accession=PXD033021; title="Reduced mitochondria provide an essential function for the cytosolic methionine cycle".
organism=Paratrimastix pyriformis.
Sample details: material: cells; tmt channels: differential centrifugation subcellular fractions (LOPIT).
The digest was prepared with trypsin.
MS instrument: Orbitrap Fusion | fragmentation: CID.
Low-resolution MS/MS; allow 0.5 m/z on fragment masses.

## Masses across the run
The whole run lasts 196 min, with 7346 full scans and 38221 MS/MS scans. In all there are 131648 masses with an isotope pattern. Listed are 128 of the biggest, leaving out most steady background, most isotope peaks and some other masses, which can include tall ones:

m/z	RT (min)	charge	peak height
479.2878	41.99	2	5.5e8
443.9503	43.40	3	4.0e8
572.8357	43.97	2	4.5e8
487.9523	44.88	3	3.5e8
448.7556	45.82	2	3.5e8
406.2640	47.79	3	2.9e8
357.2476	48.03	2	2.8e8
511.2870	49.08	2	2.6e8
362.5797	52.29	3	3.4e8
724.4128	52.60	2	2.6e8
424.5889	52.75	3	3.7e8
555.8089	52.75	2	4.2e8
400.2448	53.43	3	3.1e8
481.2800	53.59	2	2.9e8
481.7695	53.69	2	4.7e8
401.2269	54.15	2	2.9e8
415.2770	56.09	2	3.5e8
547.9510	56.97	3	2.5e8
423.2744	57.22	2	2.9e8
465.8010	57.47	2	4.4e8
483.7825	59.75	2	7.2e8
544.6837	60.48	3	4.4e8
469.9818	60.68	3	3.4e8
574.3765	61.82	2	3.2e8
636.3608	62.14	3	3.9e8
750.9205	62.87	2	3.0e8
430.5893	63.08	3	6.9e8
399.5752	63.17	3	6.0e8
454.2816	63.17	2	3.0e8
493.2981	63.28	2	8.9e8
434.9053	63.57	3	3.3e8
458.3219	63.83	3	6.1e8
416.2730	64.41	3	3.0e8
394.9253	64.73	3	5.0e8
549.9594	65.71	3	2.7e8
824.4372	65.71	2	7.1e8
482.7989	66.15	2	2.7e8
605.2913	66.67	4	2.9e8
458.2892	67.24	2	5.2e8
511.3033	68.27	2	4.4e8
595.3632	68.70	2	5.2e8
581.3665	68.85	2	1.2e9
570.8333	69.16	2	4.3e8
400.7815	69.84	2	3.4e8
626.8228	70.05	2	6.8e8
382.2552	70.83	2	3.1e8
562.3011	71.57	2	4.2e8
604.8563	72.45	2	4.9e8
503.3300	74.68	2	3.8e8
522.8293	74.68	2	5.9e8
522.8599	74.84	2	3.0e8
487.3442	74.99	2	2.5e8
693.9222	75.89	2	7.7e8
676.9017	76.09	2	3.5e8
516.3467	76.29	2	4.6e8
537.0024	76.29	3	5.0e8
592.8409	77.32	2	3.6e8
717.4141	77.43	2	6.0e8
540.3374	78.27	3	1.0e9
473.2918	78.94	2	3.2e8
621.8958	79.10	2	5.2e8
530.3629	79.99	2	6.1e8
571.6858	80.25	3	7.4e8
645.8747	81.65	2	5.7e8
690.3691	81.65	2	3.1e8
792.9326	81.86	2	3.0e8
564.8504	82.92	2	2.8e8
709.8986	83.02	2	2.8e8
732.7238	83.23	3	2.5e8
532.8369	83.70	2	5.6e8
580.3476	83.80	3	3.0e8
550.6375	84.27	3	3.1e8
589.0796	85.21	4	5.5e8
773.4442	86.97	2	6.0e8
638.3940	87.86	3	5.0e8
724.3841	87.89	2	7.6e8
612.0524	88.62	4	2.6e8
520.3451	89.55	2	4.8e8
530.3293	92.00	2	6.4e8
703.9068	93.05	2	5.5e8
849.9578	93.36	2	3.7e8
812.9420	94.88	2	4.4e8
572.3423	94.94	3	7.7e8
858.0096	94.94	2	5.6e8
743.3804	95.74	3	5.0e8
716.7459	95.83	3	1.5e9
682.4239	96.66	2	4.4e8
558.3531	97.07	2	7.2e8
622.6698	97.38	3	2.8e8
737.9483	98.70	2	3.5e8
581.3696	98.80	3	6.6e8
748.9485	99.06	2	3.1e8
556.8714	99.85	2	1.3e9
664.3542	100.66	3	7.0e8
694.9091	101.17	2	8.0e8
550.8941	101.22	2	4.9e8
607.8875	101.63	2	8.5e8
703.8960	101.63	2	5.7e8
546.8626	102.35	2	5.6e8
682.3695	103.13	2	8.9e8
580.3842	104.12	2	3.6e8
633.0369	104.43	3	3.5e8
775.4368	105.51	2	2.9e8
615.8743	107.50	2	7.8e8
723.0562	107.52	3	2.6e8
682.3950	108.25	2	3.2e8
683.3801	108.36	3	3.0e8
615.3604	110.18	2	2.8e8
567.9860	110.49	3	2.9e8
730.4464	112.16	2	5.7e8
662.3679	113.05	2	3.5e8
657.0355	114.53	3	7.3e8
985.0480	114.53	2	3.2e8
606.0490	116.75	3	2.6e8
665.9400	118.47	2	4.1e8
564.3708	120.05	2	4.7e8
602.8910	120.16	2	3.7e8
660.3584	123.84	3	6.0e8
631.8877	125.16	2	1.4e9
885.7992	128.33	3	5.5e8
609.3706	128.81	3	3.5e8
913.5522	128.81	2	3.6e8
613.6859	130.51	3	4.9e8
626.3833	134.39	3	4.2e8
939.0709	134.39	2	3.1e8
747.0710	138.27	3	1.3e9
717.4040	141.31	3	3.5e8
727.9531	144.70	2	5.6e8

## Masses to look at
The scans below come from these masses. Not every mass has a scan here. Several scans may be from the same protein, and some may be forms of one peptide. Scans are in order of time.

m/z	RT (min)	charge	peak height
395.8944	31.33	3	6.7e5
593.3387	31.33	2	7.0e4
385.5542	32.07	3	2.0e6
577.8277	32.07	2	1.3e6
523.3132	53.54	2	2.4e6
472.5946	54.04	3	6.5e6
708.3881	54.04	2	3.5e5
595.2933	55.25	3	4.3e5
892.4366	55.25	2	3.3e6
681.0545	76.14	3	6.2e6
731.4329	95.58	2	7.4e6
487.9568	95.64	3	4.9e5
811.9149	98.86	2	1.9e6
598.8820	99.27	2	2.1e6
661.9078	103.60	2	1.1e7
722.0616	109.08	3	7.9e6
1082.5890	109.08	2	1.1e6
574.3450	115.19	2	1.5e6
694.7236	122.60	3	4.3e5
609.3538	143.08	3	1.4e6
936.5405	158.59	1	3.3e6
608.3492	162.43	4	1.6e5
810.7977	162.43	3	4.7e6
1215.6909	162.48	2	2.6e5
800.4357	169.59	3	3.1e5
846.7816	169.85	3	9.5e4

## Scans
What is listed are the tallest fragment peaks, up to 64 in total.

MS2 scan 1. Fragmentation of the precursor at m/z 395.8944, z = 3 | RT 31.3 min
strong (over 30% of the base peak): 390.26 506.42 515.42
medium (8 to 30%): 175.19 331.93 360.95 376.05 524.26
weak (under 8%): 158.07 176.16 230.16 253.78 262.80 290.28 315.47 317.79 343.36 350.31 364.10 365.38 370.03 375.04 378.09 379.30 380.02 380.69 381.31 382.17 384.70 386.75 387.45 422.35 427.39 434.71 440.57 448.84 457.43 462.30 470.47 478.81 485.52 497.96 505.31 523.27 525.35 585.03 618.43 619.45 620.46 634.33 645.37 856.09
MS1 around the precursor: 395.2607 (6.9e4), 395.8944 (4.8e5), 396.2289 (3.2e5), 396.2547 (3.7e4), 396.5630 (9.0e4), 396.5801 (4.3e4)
Leading candidate: [TMT6plex]-LYRPHDR
Est. probability: 99%
Lower-ranked matches: none
From: Uncharacterized protein (PAPYR_2283, A0ABQ8UU39)
Identified fragments:
175.19	y1+
290.28	y2+
427.39	y3+
524.26	y4+
262.80	y4++
422.35	y6++
343.36	b1+
448.84	b5++
331.93	b3++ or y5-H2O++
506.42	b2+ or b6++
390.26	precursor-H2O+++
525.35	y4+ 13C

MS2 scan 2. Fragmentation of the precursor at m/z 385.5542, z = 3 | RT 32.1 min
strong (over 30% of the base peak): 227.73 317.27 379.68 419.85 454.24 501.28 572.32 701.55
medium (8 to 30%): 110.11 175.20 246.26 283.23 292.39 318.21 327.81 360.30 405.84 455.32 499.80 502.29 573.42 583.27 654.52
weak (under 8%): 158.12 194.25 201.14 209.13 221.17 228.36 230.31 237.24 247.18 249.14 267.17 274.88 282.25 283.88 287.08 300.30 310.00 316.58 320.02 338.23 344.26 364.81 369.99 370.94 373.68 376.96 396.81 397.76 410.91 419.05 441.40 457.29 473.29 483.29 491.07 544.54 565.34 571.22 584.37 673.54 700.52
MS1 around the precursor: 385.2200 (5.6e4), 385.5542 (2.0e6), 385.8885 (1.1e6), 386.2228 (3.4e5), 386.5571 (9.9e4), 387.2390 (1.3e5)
Leading candidate: [TMT6plex]-GTLAEHAAR
Est. probability: 99%
Lower-ranked matches: none
From: Uncharacterized protein (PAPYR_9687, A0ABQ8U7T9)
Identified fragments:
175.20	y1+
246.26	y2+
317.27	y3+
454.24	y4+
227.73	y4++
583.27	y5+
292.39	y5++
654.52	y6+
327.81	y6++
501.28	b3+
572.32	b4+
701.55	b5+
419.85	b6++
283.23	y5-H2O++
360.30	a2+
379.68	precursor-H2O+++
110.11	H immonium
502.29	b3+ 13C
573.42	b4+ 13C
584.37	y5+ 13C

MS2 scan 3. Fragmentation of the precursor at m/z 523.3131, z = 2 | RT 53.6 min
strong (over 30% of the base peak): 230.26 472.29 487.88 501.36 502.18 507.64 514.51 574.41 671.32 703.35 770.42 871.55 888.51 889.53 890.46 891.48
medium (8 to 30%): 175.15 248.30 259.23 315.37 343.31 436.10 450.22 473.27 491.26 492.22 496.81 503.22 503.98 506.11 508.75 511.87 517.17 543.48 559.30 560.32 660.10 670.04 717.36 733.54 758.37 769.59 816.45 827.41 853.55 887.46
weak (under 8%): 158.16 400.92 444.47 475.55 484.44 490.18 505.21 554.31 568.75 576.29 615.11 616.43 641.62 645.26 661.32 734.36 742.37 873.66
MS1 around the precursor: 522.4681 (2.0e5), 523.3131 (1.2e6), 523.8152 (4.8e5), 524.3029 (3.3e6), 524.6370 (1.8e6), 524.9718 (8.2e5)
Leading candidate: [TMT6plex]-IEAQVTR
Est. probability: 99%
Lower-ranked matches: none
From: Uncharacterized protein (PAPYR_9687, A0ABQ8U7T9)
Identified fragments:
175.15	y1+
574.41	y5+
703.35	y6+
343.31	b1+
472.29	b2+
543.48	b3+
671.32	b4+
770.42	b5+
871.55	b6+
158.16	y1-NH3+
259.23	y2-NH3+
853.55	b6-H2O+
315.37	a1+
514.51	precursor-H2O++
473.27	b2+ 13C

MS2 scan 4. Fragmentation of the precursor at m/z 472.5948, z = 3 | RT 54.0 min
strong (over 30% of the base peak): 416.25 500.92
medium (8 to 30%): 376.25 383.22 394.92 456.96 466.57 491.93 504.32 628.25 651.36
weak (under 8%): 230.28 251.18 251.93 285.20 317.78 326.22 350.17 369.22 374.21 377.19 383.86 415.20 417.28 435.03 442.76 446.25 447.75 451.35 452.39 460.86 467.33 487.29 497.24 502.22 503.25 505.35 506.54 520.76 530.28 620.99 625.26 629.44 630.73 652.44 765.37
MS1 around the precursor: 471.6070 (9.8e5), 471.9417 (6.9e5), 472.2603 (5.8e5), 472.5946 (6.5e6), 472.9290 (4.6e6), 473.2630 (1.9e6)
Leading candidate: [TMT6plex]-ADPDHFQK[TMT6plex]
Est. probability: 99%
Lower-ranked matches: none
From: Scavenger mRNA decapping enzyme (PAPYR_3683, A0ABQ8UPB1)
Identified fragments:
376.25	y1+
504.32	y2+
651.36	y3+
326.22	y3++
394.92	y4++
500.92	y6++
416.25	b2+
628.25	b4+
765.37	b5+
383.22	b5++
456.96	b6++
520.76	b7++
487.29	y2-NH3+
491.93	y6-H2O++
466.57	precursor-H2O+++
377.19	y1+ 13C
417.28	b2+ 13C
505.35	y2+ 13C
629.44	b4+ 13C
652.44	y3+ 13C

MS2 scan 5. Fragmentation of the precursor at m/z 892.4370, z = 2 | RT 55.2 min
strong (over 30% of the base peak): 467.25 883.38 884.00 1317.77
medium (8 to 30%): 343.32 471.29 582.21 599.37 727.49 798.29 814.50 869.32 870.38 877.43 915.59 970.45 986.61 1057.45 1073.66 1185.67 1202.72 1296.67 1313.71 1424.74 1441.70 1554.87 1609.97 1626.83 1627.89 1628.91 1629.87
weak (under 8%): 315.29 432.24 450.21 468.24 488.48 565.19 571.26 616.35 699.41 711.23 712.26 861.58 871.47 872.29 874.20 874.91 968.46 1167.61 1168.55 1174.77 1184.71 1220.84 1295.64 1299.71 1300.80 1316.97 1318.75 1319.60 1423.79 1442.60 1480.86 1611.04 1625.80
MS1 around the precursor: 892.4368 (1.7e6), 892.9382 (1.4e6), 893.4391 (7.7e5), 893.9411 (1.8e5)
Leading candidate: [TMT6plex]-LQQQSTASEDYER
Est. probability: 99%
Lower-ranked matches: none
From: Uncharacterized protein (PAPYR_9687, A0ABQ8U7T9)
Identified fragments:
467.25	y3+
582.21	y4+
711.23	y5+
798.29	y6+
869.32	y7+
970.45	y8+
1057.45	y9+
1313.71	y11+
1441.70	y12+
343.32	b1+
471.29	b2+
599.37	b3+
727.49	b4+
814.50	b5+
915.59	b6+
986.61	b7+
1073.66	b8+
1202.72	b9+
1317.77	b10+
1480.86	b11+
450.21	y3-NH3+
565.19	y4-NH3+
1167.61	y10-H2O+
1168.55	y10-NH3+
1295.64	y11-H2O+
1296.67	y11-NH3+
1423.79	y12-H2O+
1424.74	y12-NH3+
968.46	b7-H2O+
1184.71	b9-H2O+
1299.71	b10-H2O+
1300.80	b10-NH3+
315.29	a1+
699.41	a4+
1174.77	a9+
1185.67	b9-NH3+ or y10+
883.38	precursor-H2O++
468.24	y3+ 13C
1318.75	b10+ 13C
1442.60	y12+ 13C

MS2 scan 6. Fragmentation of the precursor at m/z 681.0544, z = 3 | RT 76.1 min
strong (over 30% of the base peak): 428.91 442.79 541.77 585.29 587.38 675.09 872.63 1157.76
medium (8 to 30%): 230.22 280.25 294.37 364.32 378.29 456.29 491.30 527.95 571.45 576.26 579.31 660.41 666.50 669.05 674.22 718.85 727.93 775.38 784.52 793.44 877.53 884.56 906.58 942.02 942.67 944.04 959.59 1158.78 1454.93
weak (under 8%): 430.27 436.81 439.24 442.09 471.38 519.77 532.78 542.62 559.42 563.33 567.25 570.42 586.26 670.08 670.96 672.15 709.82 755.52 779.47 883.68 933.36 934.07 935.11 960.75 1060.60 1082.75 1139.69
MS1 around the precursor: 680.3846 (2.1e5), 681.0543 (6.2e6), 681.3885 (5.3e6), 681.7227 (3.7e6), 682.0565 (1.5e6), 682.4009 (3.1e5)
Leading candidate: [TMT6plex]-K[TMT6plex]PAEPTSPTSMPALR
Est. probability: 99%
Lower-ranked matches: none
From: von Willebrand factor type A domain protein (PAPYR_825, A0ABQ8UZ18)
Identified fragments:
456.29	y4+
587.38	y5+
674.22	y6+
775.38	y7+
872.63	y8+
436.81	y8++
959.59	y9+
1060.60	y10+
1157.76	y11+
579.31	y11++
755.52	b3+
378.29	b3++
884.56	b4+
442.79	b4++
491.30	b5++
1082.75	b6+
541.77	b6++
585.29	b7++
793.44	b11++
877.53	b13++
934.07	b14++
471.38	y9-H2O++
1139.69	y11-H2O+
666.50	b2-H2O+
784.52	b11-H2O++
559.42	a1+
294.37	b1++ or y5++
718.85	y14-H2O++ or b10-H2O++
727.93	y14++ or b10++
1454.93	b10+ or y14+
675.09	precursor-H2O+++
960.75	y9+ 13C
1158.78	y11+ 13C

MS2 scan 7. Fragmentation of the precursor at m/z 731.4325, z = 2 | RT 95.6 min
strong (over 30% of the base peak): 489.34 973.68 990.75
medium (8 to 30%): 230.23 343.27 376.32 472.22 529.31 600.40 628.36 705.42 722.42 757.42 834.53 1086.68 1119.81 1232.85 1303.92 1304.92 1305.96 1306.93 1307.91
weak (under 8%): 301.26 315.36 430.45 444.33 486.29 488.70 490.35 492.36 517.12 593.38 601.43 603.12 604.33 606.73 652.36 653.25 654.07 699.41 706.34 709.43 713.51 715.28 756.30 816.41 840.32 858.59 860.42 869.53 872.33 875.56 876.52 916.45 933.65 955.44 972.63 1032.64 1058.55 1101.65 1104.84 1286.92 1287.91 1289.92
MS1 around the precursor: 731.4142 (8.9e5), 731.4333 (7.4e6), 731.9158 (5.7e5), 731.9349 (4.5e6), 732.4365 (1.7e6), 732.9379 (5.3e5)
Leading candidate: [TMT6plex]-LEGVETDLK[TMT6plex]
Est. probability: 99%
Lower-ranked matches: none
From: Uncharacterized protein (PAPYR_9687, A0ABQ8U7T9)
Identified fragments:
376.32	y1+
489.34	y2+
604.33	y3+
705.42	y4+
834.53	y5+
933.65	y6+
990.75	y7+
1119.81	y8+
343.27	b1+
472.22	b2+
529.31	b3+
628.36	b4+
757.42	b5+
858.59	b6+
973.68	b7+
1086.68	b8+
816.41	y5-H2O+
1101.65	y8-H2O+
955.44	b7-H2O+
315.36	a1+
444.33	a2+
600.40	a4+
722.42	precursor-H2O++
490.35	y2+ 13C
706.34	y4+ 13C

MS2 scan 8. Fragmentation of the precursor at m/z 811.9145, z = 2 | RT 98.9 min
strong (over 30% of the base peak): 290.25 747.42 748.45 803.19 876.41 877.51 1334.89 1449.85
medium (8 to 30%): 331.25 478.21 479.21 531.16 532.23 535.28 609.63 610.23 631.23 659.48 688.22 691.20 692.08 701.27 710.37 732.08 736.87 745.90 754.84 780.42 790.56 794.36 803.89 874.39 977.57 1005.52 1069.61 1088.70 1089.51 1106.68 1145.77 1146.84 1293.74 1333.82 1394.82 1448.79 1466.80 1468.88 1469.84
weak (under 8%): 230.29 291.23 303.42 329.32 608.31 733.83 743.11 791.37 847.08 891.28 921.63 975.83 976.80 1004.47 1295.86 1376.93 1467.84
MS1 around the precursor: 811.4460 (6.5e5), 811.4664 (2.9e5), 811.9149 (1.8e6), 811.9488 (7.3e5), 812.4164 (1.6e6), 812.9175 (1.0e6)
Leading candidate: [TMT6plex]-TFGPDGSITLDDR
Est. probability: 99%
Lower-ranked matches: none
From: Protein kinase domain-containing protein (PAPYR_3633, A0ABQ8UM37)
Identified fragments:
290.25	y2+
876.41	y8+
1088.70	y10+
1145.77	y11+
331.25	b1+
478.21	b2+
535.28	b3+
747.42	b5+
891.28	b7+
1004.47	b8+
1333.82	b11+
1448.79	b12+
303.42	a1+
803.19	precursor-H2O++
748.45	b5+ 13C
1089.51	y10+ 13C

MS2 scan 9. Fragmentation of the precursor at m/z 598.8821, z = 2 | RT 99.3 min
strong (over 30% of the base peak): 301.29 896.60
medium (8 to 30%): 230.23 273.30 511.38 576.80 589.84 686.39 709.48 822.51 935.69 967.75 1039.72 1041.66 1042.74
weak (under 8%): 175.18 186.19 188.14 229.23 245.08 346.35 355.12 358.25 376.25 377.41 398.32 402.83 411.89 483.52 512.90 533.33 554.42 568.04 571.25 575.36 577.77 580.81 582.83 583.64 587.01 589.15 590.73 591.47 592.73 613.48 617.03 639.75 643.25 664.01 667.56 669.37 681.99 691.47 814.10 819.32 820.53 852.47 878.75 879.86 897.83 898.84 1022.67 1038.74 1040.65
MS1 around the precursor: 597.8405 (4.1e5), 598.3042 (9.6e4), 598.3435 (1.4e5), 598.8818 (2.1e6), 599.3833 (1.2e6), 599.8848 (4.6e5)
Leading candidate: [TMT6plex]-APLPTLISR
Est. probability: 99%
Lower-ranked matches: none
From: Protein kinase domain-containing protein (PAPYR_3633, A0ABQ8UM37)
Identified fragments:
686.39	y6+
896.60	y8+
301.29	b1+
511.38	b3+
709.48	b5+
822.51	b6+
935.69	b7+
1022.67	b8+
691.47	b5-H2O+
273.30	a1+
483.52	a3+
589.84	precursor-H2O++

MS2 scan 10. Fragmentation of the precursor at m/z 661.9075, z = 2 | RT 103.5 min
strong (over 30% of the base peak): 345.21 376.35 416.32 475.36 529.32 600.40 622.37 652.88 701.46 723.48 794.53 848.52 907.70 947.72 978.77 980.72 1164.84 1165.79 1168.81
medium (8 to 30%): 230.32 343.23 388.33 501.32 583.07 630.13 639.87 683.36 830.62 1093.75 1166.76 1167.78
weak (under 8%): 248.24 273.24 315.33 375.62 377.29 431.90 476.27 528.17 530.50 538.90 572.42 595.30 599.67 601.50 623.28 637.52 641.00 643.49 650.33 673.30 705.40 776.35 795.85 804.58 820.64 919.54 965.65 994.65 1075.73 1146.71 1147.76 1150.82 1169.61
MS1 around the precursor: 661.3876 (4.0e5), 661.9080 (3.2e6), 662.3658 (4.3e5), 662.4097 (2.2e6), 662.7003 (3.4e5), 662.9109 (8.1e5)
Leading candidate: [TMT6plex]-DALATFVK[TMT6plex]
Est. probability: 99%
Lower-ranked matches: none
From: von Willebrand factor type A domain protein (PAPYR_825, A0ABQ8UZ18)
Identified fragments:
376.35	y1+
475.36	y2+
622.37	y3+
723.48	y4+
794.53	y5+
907.70	y6+
978.77	y7+
345.21	b1+
416.32	b2+
529.32	b3+
600.40	b4+
701.46	b5+
848.52	b6+
947.72	b7+
705.40	y4-H2O+
683.36	b5-H2O+
830.62	b6-H2O+
388.33	a2+
501.32	a3+
572.42	a4+
919.54	a7+
652.88	precursor-H2O++
377.29	y1+ 13C
476.27	y2+ 13C
530.50	b3+ 13C
601.50	b4+ 13C
623.28	y3+ 13C

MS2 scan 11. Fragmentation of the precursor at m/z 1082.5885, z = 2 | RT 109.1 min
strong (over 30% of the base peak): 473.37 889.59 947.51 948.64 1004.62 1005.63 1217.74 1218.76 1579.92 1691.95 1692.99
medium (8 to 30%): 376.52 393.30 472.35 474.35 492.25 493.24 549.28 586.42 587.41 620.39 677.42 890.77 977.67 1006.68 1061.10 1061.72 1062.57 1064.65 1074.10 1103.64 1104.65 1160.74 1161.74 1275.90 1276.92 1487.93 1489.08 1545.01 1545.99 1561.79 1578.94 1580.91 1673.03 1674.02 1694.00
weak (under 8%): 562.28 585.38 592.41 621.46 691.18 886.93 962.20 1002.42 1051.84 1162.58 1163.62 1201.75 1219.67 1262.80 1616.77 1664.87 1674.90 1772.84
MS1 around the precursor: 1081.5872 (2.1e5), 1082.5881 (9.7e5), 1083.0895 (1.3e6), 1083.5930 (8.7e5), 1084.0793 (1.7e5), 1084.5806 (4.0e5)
Leading candidate: [TMT6plex]-YVGAGPDDVNPTYLPK[TMT6plex]
Est. probability: 99%
Lower-ranked matches: none
From: von Willebrand factor type A domain protein (PAPYR_825, A0ABQ8UZ18)
Identified fragments:
376.52	y1+
473.37	y2+
586.42	y3+
947.51	y6+
1061.72	y7+
1160.74	y8+
1275.90	y9+
1487.93	y11+
1545.01	y12+
1673.03	y14+
886.93	y15++
393.30	b1+
492.25	b2+
549.28	b3+
620.39	b4+
677.42	b5+
889.59	b7+
1004.62	b8+
1103.64	b9+
1217.74	b10+
1578.94	b13+
1691.95	b14+
1561.79	b13-NH3+
1674.02	b14-H2O+
592.41	a4+
587.41	y3+ 13C
621.46	b4+ 13C
890.77	b7+ 13C
1005.63	b8+ 13C
1062.57	y7+ 13C
1104.65	b9+ 13C
1218.76	b10+ 13C
1489.08	y11+ 13C
1545.99	y12+ 13C

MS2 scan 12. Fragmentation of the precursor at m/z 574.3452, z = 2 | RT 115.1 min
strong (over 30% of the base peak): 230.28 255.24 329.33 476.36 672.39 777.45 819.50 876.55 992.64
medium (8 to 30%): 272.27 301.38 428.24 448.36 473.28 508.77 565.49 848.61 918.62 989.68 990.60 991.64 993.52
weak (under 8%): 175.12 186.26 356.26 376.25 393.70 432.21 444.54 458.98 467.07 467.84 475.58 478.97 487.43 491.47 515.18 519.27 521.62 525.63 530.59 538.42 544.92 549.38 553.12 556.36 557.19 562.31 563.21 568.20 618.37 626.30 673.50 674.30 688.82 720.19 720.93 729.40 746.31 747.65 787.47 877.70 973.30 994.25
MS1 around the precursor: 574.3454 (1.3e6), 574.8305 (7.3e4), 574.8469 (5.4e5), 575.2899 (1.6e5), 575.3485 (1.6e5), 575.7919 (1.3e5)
Leading candidate: [TMT6plex]-VFPFGVPR
Est. probability: 85%
Lower-ranked matches: none
From: Uncharacterized protein (PAPYR_2283, A0ABQ8UU39)
Identified fragments:
175.12	y1+
272.27	y2+
428.24	y4+
672.39	y6+
819.50	y7+
329.33	b1+
476.36	b2+
777.45	b5+
876.55	b6+
301.38	a1+
448.36	a2+
848.61	a6+
565.49	precursor-H2O++
673.50	y6+ 13C
877.70	b6+ 13C

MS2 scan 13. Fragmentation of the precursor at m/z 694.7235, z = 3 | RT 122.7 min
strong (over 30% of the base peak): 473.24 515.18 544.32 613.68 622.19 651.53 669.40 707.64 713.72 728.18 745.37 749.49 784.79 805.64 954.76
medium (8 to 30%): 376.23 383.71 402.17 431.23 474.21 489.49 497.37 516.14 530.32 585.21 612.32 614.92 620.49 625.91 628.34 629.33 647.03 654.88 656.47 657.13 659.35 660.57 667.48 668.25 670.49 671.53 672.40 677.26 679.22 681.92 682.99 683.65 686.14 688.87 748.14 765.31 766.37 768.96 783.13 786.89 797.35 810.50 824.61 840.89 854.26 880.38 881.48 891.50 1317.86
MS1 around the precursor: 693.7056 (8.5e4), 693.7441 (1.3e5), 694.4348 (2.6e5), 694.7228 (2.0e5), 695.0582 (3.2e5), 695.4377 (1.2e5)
Leading candidate: [TMT6plex]-GDGPLPPILLDHLPAGDR
Est. probability: 99%
Lower-ranked matches: none
From: Chromosome condensation regulator RCC1 (PAPYR_7223, A0ABQ8UHE6)
Identified fragments:
515.18	y5+
628.34	y6+
765.31	y7+
880.38	y8+
707.64	y13++
840.89	y16++
402.17	b2+
669.40	b5+
766.37	b6+
1317.86	b11+
728.18	b12++
784.79	b13++
954.76	b17++
431.23	a3+
659.35	b11++ or y12++
688.87	precursor-H2O+++
516.14	y5+ 13C
670.49	b5+ 13C

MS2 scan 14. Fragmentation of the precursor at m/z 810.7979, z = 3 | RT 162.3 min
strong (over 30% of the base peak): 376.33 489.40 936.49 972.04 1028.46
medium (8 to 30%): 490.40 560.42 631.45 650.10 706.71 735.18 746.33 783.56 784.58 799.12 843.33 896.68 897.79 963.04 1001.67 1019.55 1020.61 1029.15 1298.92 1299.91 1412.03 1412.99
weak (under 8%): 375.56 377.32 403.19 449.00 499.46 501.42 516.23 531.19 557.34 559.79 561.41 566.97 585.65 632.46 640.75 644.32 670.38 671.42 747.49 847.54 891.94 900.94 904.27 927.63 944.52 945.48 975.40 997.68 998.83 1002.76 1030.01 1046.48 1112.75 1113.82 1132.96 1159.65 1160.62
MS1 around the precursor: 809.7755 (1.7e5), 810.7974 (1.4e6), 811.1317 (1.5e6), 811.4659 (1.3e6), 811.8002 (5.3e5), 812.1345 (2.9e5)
Leading candidate: [TMT6plex]-IDVLLLTDGEIGDTDAALK[TMT6plex]
Est. probability: 99%
Lower-ranked matches: none
From: von Willebrand factor type A domain protein (PAPYR_825, A0ABQ8UZ18)
Identified fragments:
376.33	y1+
489.40	y2+
560.42	y3+
631.45	y4+
847.54	y6+
1019.55	y8+
566.97	y9++
557.34	b3+
670.38	b4+
783.56	b5+
896.68	b6+
997.68	b7+
1112.75	b8+
1298.92	b10+
650.10	b10++
706.71	b11++
735.18	b12++
843.33	b14++
936.49	b16++
1028.46	b18++
944.52	y7-H2O+
1001.67	y8-H2O+
377.32	y1+ 13C
490.40	y2+ 13C
561.41	y3+ 13C
632.46	y4+ 13C
671.42	b4+ 13C
784.58	b5+ 13C
897.79	b6+ 13C
1002.76	y8-H2O+ 13C
1020.61	y8+ 13C
1113.82	b8+ 13C
1299.91	b10+ 13C

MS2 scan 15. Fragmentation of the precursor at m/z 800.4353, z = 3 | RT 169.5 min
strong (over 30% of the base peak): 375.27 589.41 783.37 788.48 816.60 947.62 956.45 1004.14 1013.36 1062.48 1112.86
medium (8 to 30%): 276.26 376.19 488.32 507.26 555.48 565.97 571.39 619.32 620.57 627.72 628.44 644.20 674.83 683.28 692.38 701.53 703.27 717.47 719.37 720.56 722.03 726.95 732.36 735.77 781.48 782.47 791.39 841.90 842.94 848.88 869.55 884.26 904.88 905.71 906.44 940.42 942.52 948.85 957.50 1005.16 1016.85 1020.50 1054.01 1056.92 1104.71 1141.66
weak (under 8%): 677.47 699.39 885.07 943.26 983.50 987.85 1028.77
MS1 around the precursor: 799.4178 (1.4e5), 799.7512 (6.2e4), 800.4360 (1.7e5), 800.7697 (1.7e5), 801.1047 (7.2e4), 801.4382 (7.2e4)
Leading candidate: TGGQTQAGQLAQLESLVQTLVTR
Est. probability: 99%
Lower-ranked matches: none
From: Uncharacterized protein (PAPYR_9687, A0ABQ8U7T9)
Identified fragments:
276.26	y2+
375.27	y3+
488.32	y4+
589.41	y5+
717.47	y6+
816.60	y7+
1028.77	y19++
942.52	b10+
507.26	b11++
1141.66	b12+
692.38	b14++
841.90	b17++
956.45	b19++
1013.36	b20++
1062.48	b21++
699.39	y6-H2O+
726.95	b15-H2O++
783.37	b16-H2O++
947.62	b19-H2O++
1004.14	b20-H2O++
571.39	b12++ or y5-H2O+
683.28	b8-H2O+ or b14-H2O++
376.19	y3+ 13C

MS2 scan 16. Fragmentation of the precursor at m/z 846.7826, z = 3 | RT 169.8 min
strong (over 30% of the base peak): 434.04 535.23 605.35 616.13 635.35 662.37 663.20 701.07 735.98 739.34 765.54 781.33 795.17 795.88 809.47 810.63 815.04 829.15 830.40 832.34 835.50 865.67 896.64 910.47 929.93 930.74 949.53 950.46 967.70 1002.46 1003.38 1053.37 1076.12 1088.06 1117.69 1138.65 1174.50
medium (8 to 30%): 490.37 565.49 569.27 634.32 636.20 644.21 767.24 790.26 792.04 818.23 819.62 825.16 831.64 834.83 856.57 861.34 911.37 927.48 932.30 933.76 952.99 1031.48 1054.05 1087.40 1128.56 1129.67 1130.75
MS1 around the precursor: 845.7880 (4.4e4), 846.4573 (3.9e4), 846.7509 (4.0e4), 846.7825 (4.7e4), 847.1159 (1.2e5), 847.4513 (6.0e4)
Leading candidate: [TMT6plex]-FPLDDAGAITGLEVTFGDTTLR
Est. probability: 90%
Lower-ranked matches: none
From: von Willebrand factor type A domain protein (PAPYR_825, A0ABQ8UZ18)
Identified fragments:
490.37	y4+
605.35	y5+
662.37	y6+
809.47	y7+
910.47	y8+
1138.65	y10+
861.34	y17++
1129.67	b9+
565.49	b9++
701.07	b12++
765.54	b13++
815.04	b14++
865.67	b15++
967.70	b17++
927.48	b7-H2O+
856.57	b15-H2O++
644.21	b11++ or y6-H2O+
663.20	y6+ 13C
810.63	y7+ 13C
911.37	y8+ 13C
1130.75	b9+ 13C

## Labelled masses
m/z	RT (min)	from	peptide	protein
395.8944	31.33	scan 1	[TMT6plex]-LYRPHDR	Uncharacterized protein (A0ABQ8UU39)
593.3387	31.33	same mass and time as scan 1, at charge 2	[TMT6plex]-LYRPHDR	Uncharacterized protein (A0ABQ8UU39)
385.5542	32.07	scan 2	[TMT6plex]-GTLAEHAAR	Uncharacterized protein (A0ABQ8U7T9)
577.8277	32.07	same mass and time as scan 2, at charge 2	[TMT6plex]-GTLAEHAAR	Uncharacterized protein (A0ABQ8U7T9)
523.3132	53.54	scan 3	[TMT6plex]-IEAQVTR	Uncharacterized protein (A0ABQ8U7T9)
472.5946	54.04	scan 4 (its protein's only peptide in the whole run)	[TMT6plex]-ADPDHFQK[TMT6plex]	Scavenger mRNA decapping enzyme (A0ABQ8UPB1) (rests on one peptide)
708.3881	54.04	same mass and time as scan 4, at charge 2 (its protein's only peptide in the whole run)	[TMT6plex]-ADPDHFQK[TMT6plex]	Scavenger mRNA decapping enzyme (A0ABQ8UPB1) (rests on one peptide)
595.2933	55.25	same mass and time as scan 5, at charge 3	[TMT6plex]-LQQQSTASEDYER	Uncharacterized protein (A0ABQ8U7T9)
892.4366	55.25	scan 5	[TMT6plex]-LQQQSTASEDYER	Uncharacterized protein (A0ABQ8U7T9)
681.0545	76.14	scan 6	[TMT6plex]-K[TMT6plex]PAEPTSPTSMPALR	von Willebrand factor type A domain protein (A0ABQ8UZ18)
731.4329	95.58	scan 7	[TMT6plex]-LEGVETDLK[TMT6plex]	Uncharacterized protein (A0ABQ8U7T9)
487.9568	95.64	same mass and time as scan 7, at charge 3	[TMT6plex]-LEGVETDLK[TMT6plex]	Uncharacterized protein (A0ABQ8U7T9)
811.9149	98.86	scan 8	[TMT6plex]-TFGPDGSITLDDR	Protein kinase domain-containing protein (A0ABQ8UM37)
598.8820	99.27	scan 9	[TMT6plex]-APLPTLISR	Protein kinase domain-containing protein (A0ABQ8UM37)
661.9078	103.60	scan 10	[TMT6plex]-DALATFVK[TMT6plex]	von Willebrand factor type A domain protein (A0ABQ8UZ18)
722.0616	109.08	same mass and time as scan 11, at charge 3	[TMT6plex]-YVGAGPDDVNPTYLPK[TMT6plex]	von Willebrand factor type A domain protein (A0ABQ8UZ18)
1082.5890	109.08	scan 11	[TMT6plex]-YVGAGPDDVNPTYLPK[TMT6plex]	von Willebrand factor type A domain protein (A0ABQ8UZ18)
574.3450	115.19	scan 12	[TMT6plex]-VFPFGVPR	Uncharacterized protein (A0ABQ8UU39)
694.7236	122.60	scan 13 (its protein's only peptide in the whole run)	[TMT6plex]-GDGPLPPILLDHLPAGDR	Chromosome condensation regulator RCC1 (A0ABQ8UHE6) (rests on one peptide)
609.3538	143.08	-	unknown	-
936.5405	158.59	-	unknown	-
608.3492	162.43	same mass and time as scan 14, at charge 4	[TMT6plex]-IDVLLLTDGEIGDTDAALK[TMT6plex]	von Willebrand factor type A domain protein (A0ABQ8UZ18)
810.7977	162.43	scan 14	[TMT6plex]-IDVLLLTDGEIGDTDAALK[TMT6plex]	von Willebrand factor type A domain protein (A0ABQ8UZ18)
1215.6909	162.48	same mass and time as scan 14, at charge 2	[TMT6plex]-IDVLLLTDGEIGDTDAALK[TMT6plex]	von Willebrand factor type A domain protein (A0ABQ8UZ18)
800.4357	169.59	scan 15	TGGQTQAGQLAQLESLVQTLVTR	Uncharacterized protein (A0ABQ8U7T9)
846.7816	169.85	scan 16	[TMT6plex]-FPLDDAGAITGLEVTFGDTTLR	von Willebrand factor type A domain protein (A0ABQ8UZ18)

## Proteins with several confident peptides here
- Scans 1 and 12: 2 peptides of Uncharacterized protein (PAPYR_2283, A0ABQ8UU39). These scans cover residues 52-59 and 439-445 of its 580 residues.
- Scans 2, 3, 5, 7 and 15: 5 peptides of Uncharacterized protein (PAPYR_9687, A0ABQ8U7T9). These scans cover residues 280-286, 422-444, 589-601, 661-669 and 689-697 of its 1267 residues.
- Scans 6, 10, 11, 14 and 16: 5 peptides of von Willebrand factor type A domain protein (PAPYR_825, A0ABQ8UZ18). These scans cover residues 54-75, 152-167, 304-311, 393-411 and 557-571 of its 768 residues.
- Scans 8 and 9: 2 peptides of Protein kinase domain-containing protein (PAPYR_3633, A0ABQ8UM37). These scans cover residues 138-150 and 174-182 of its 4056 residues.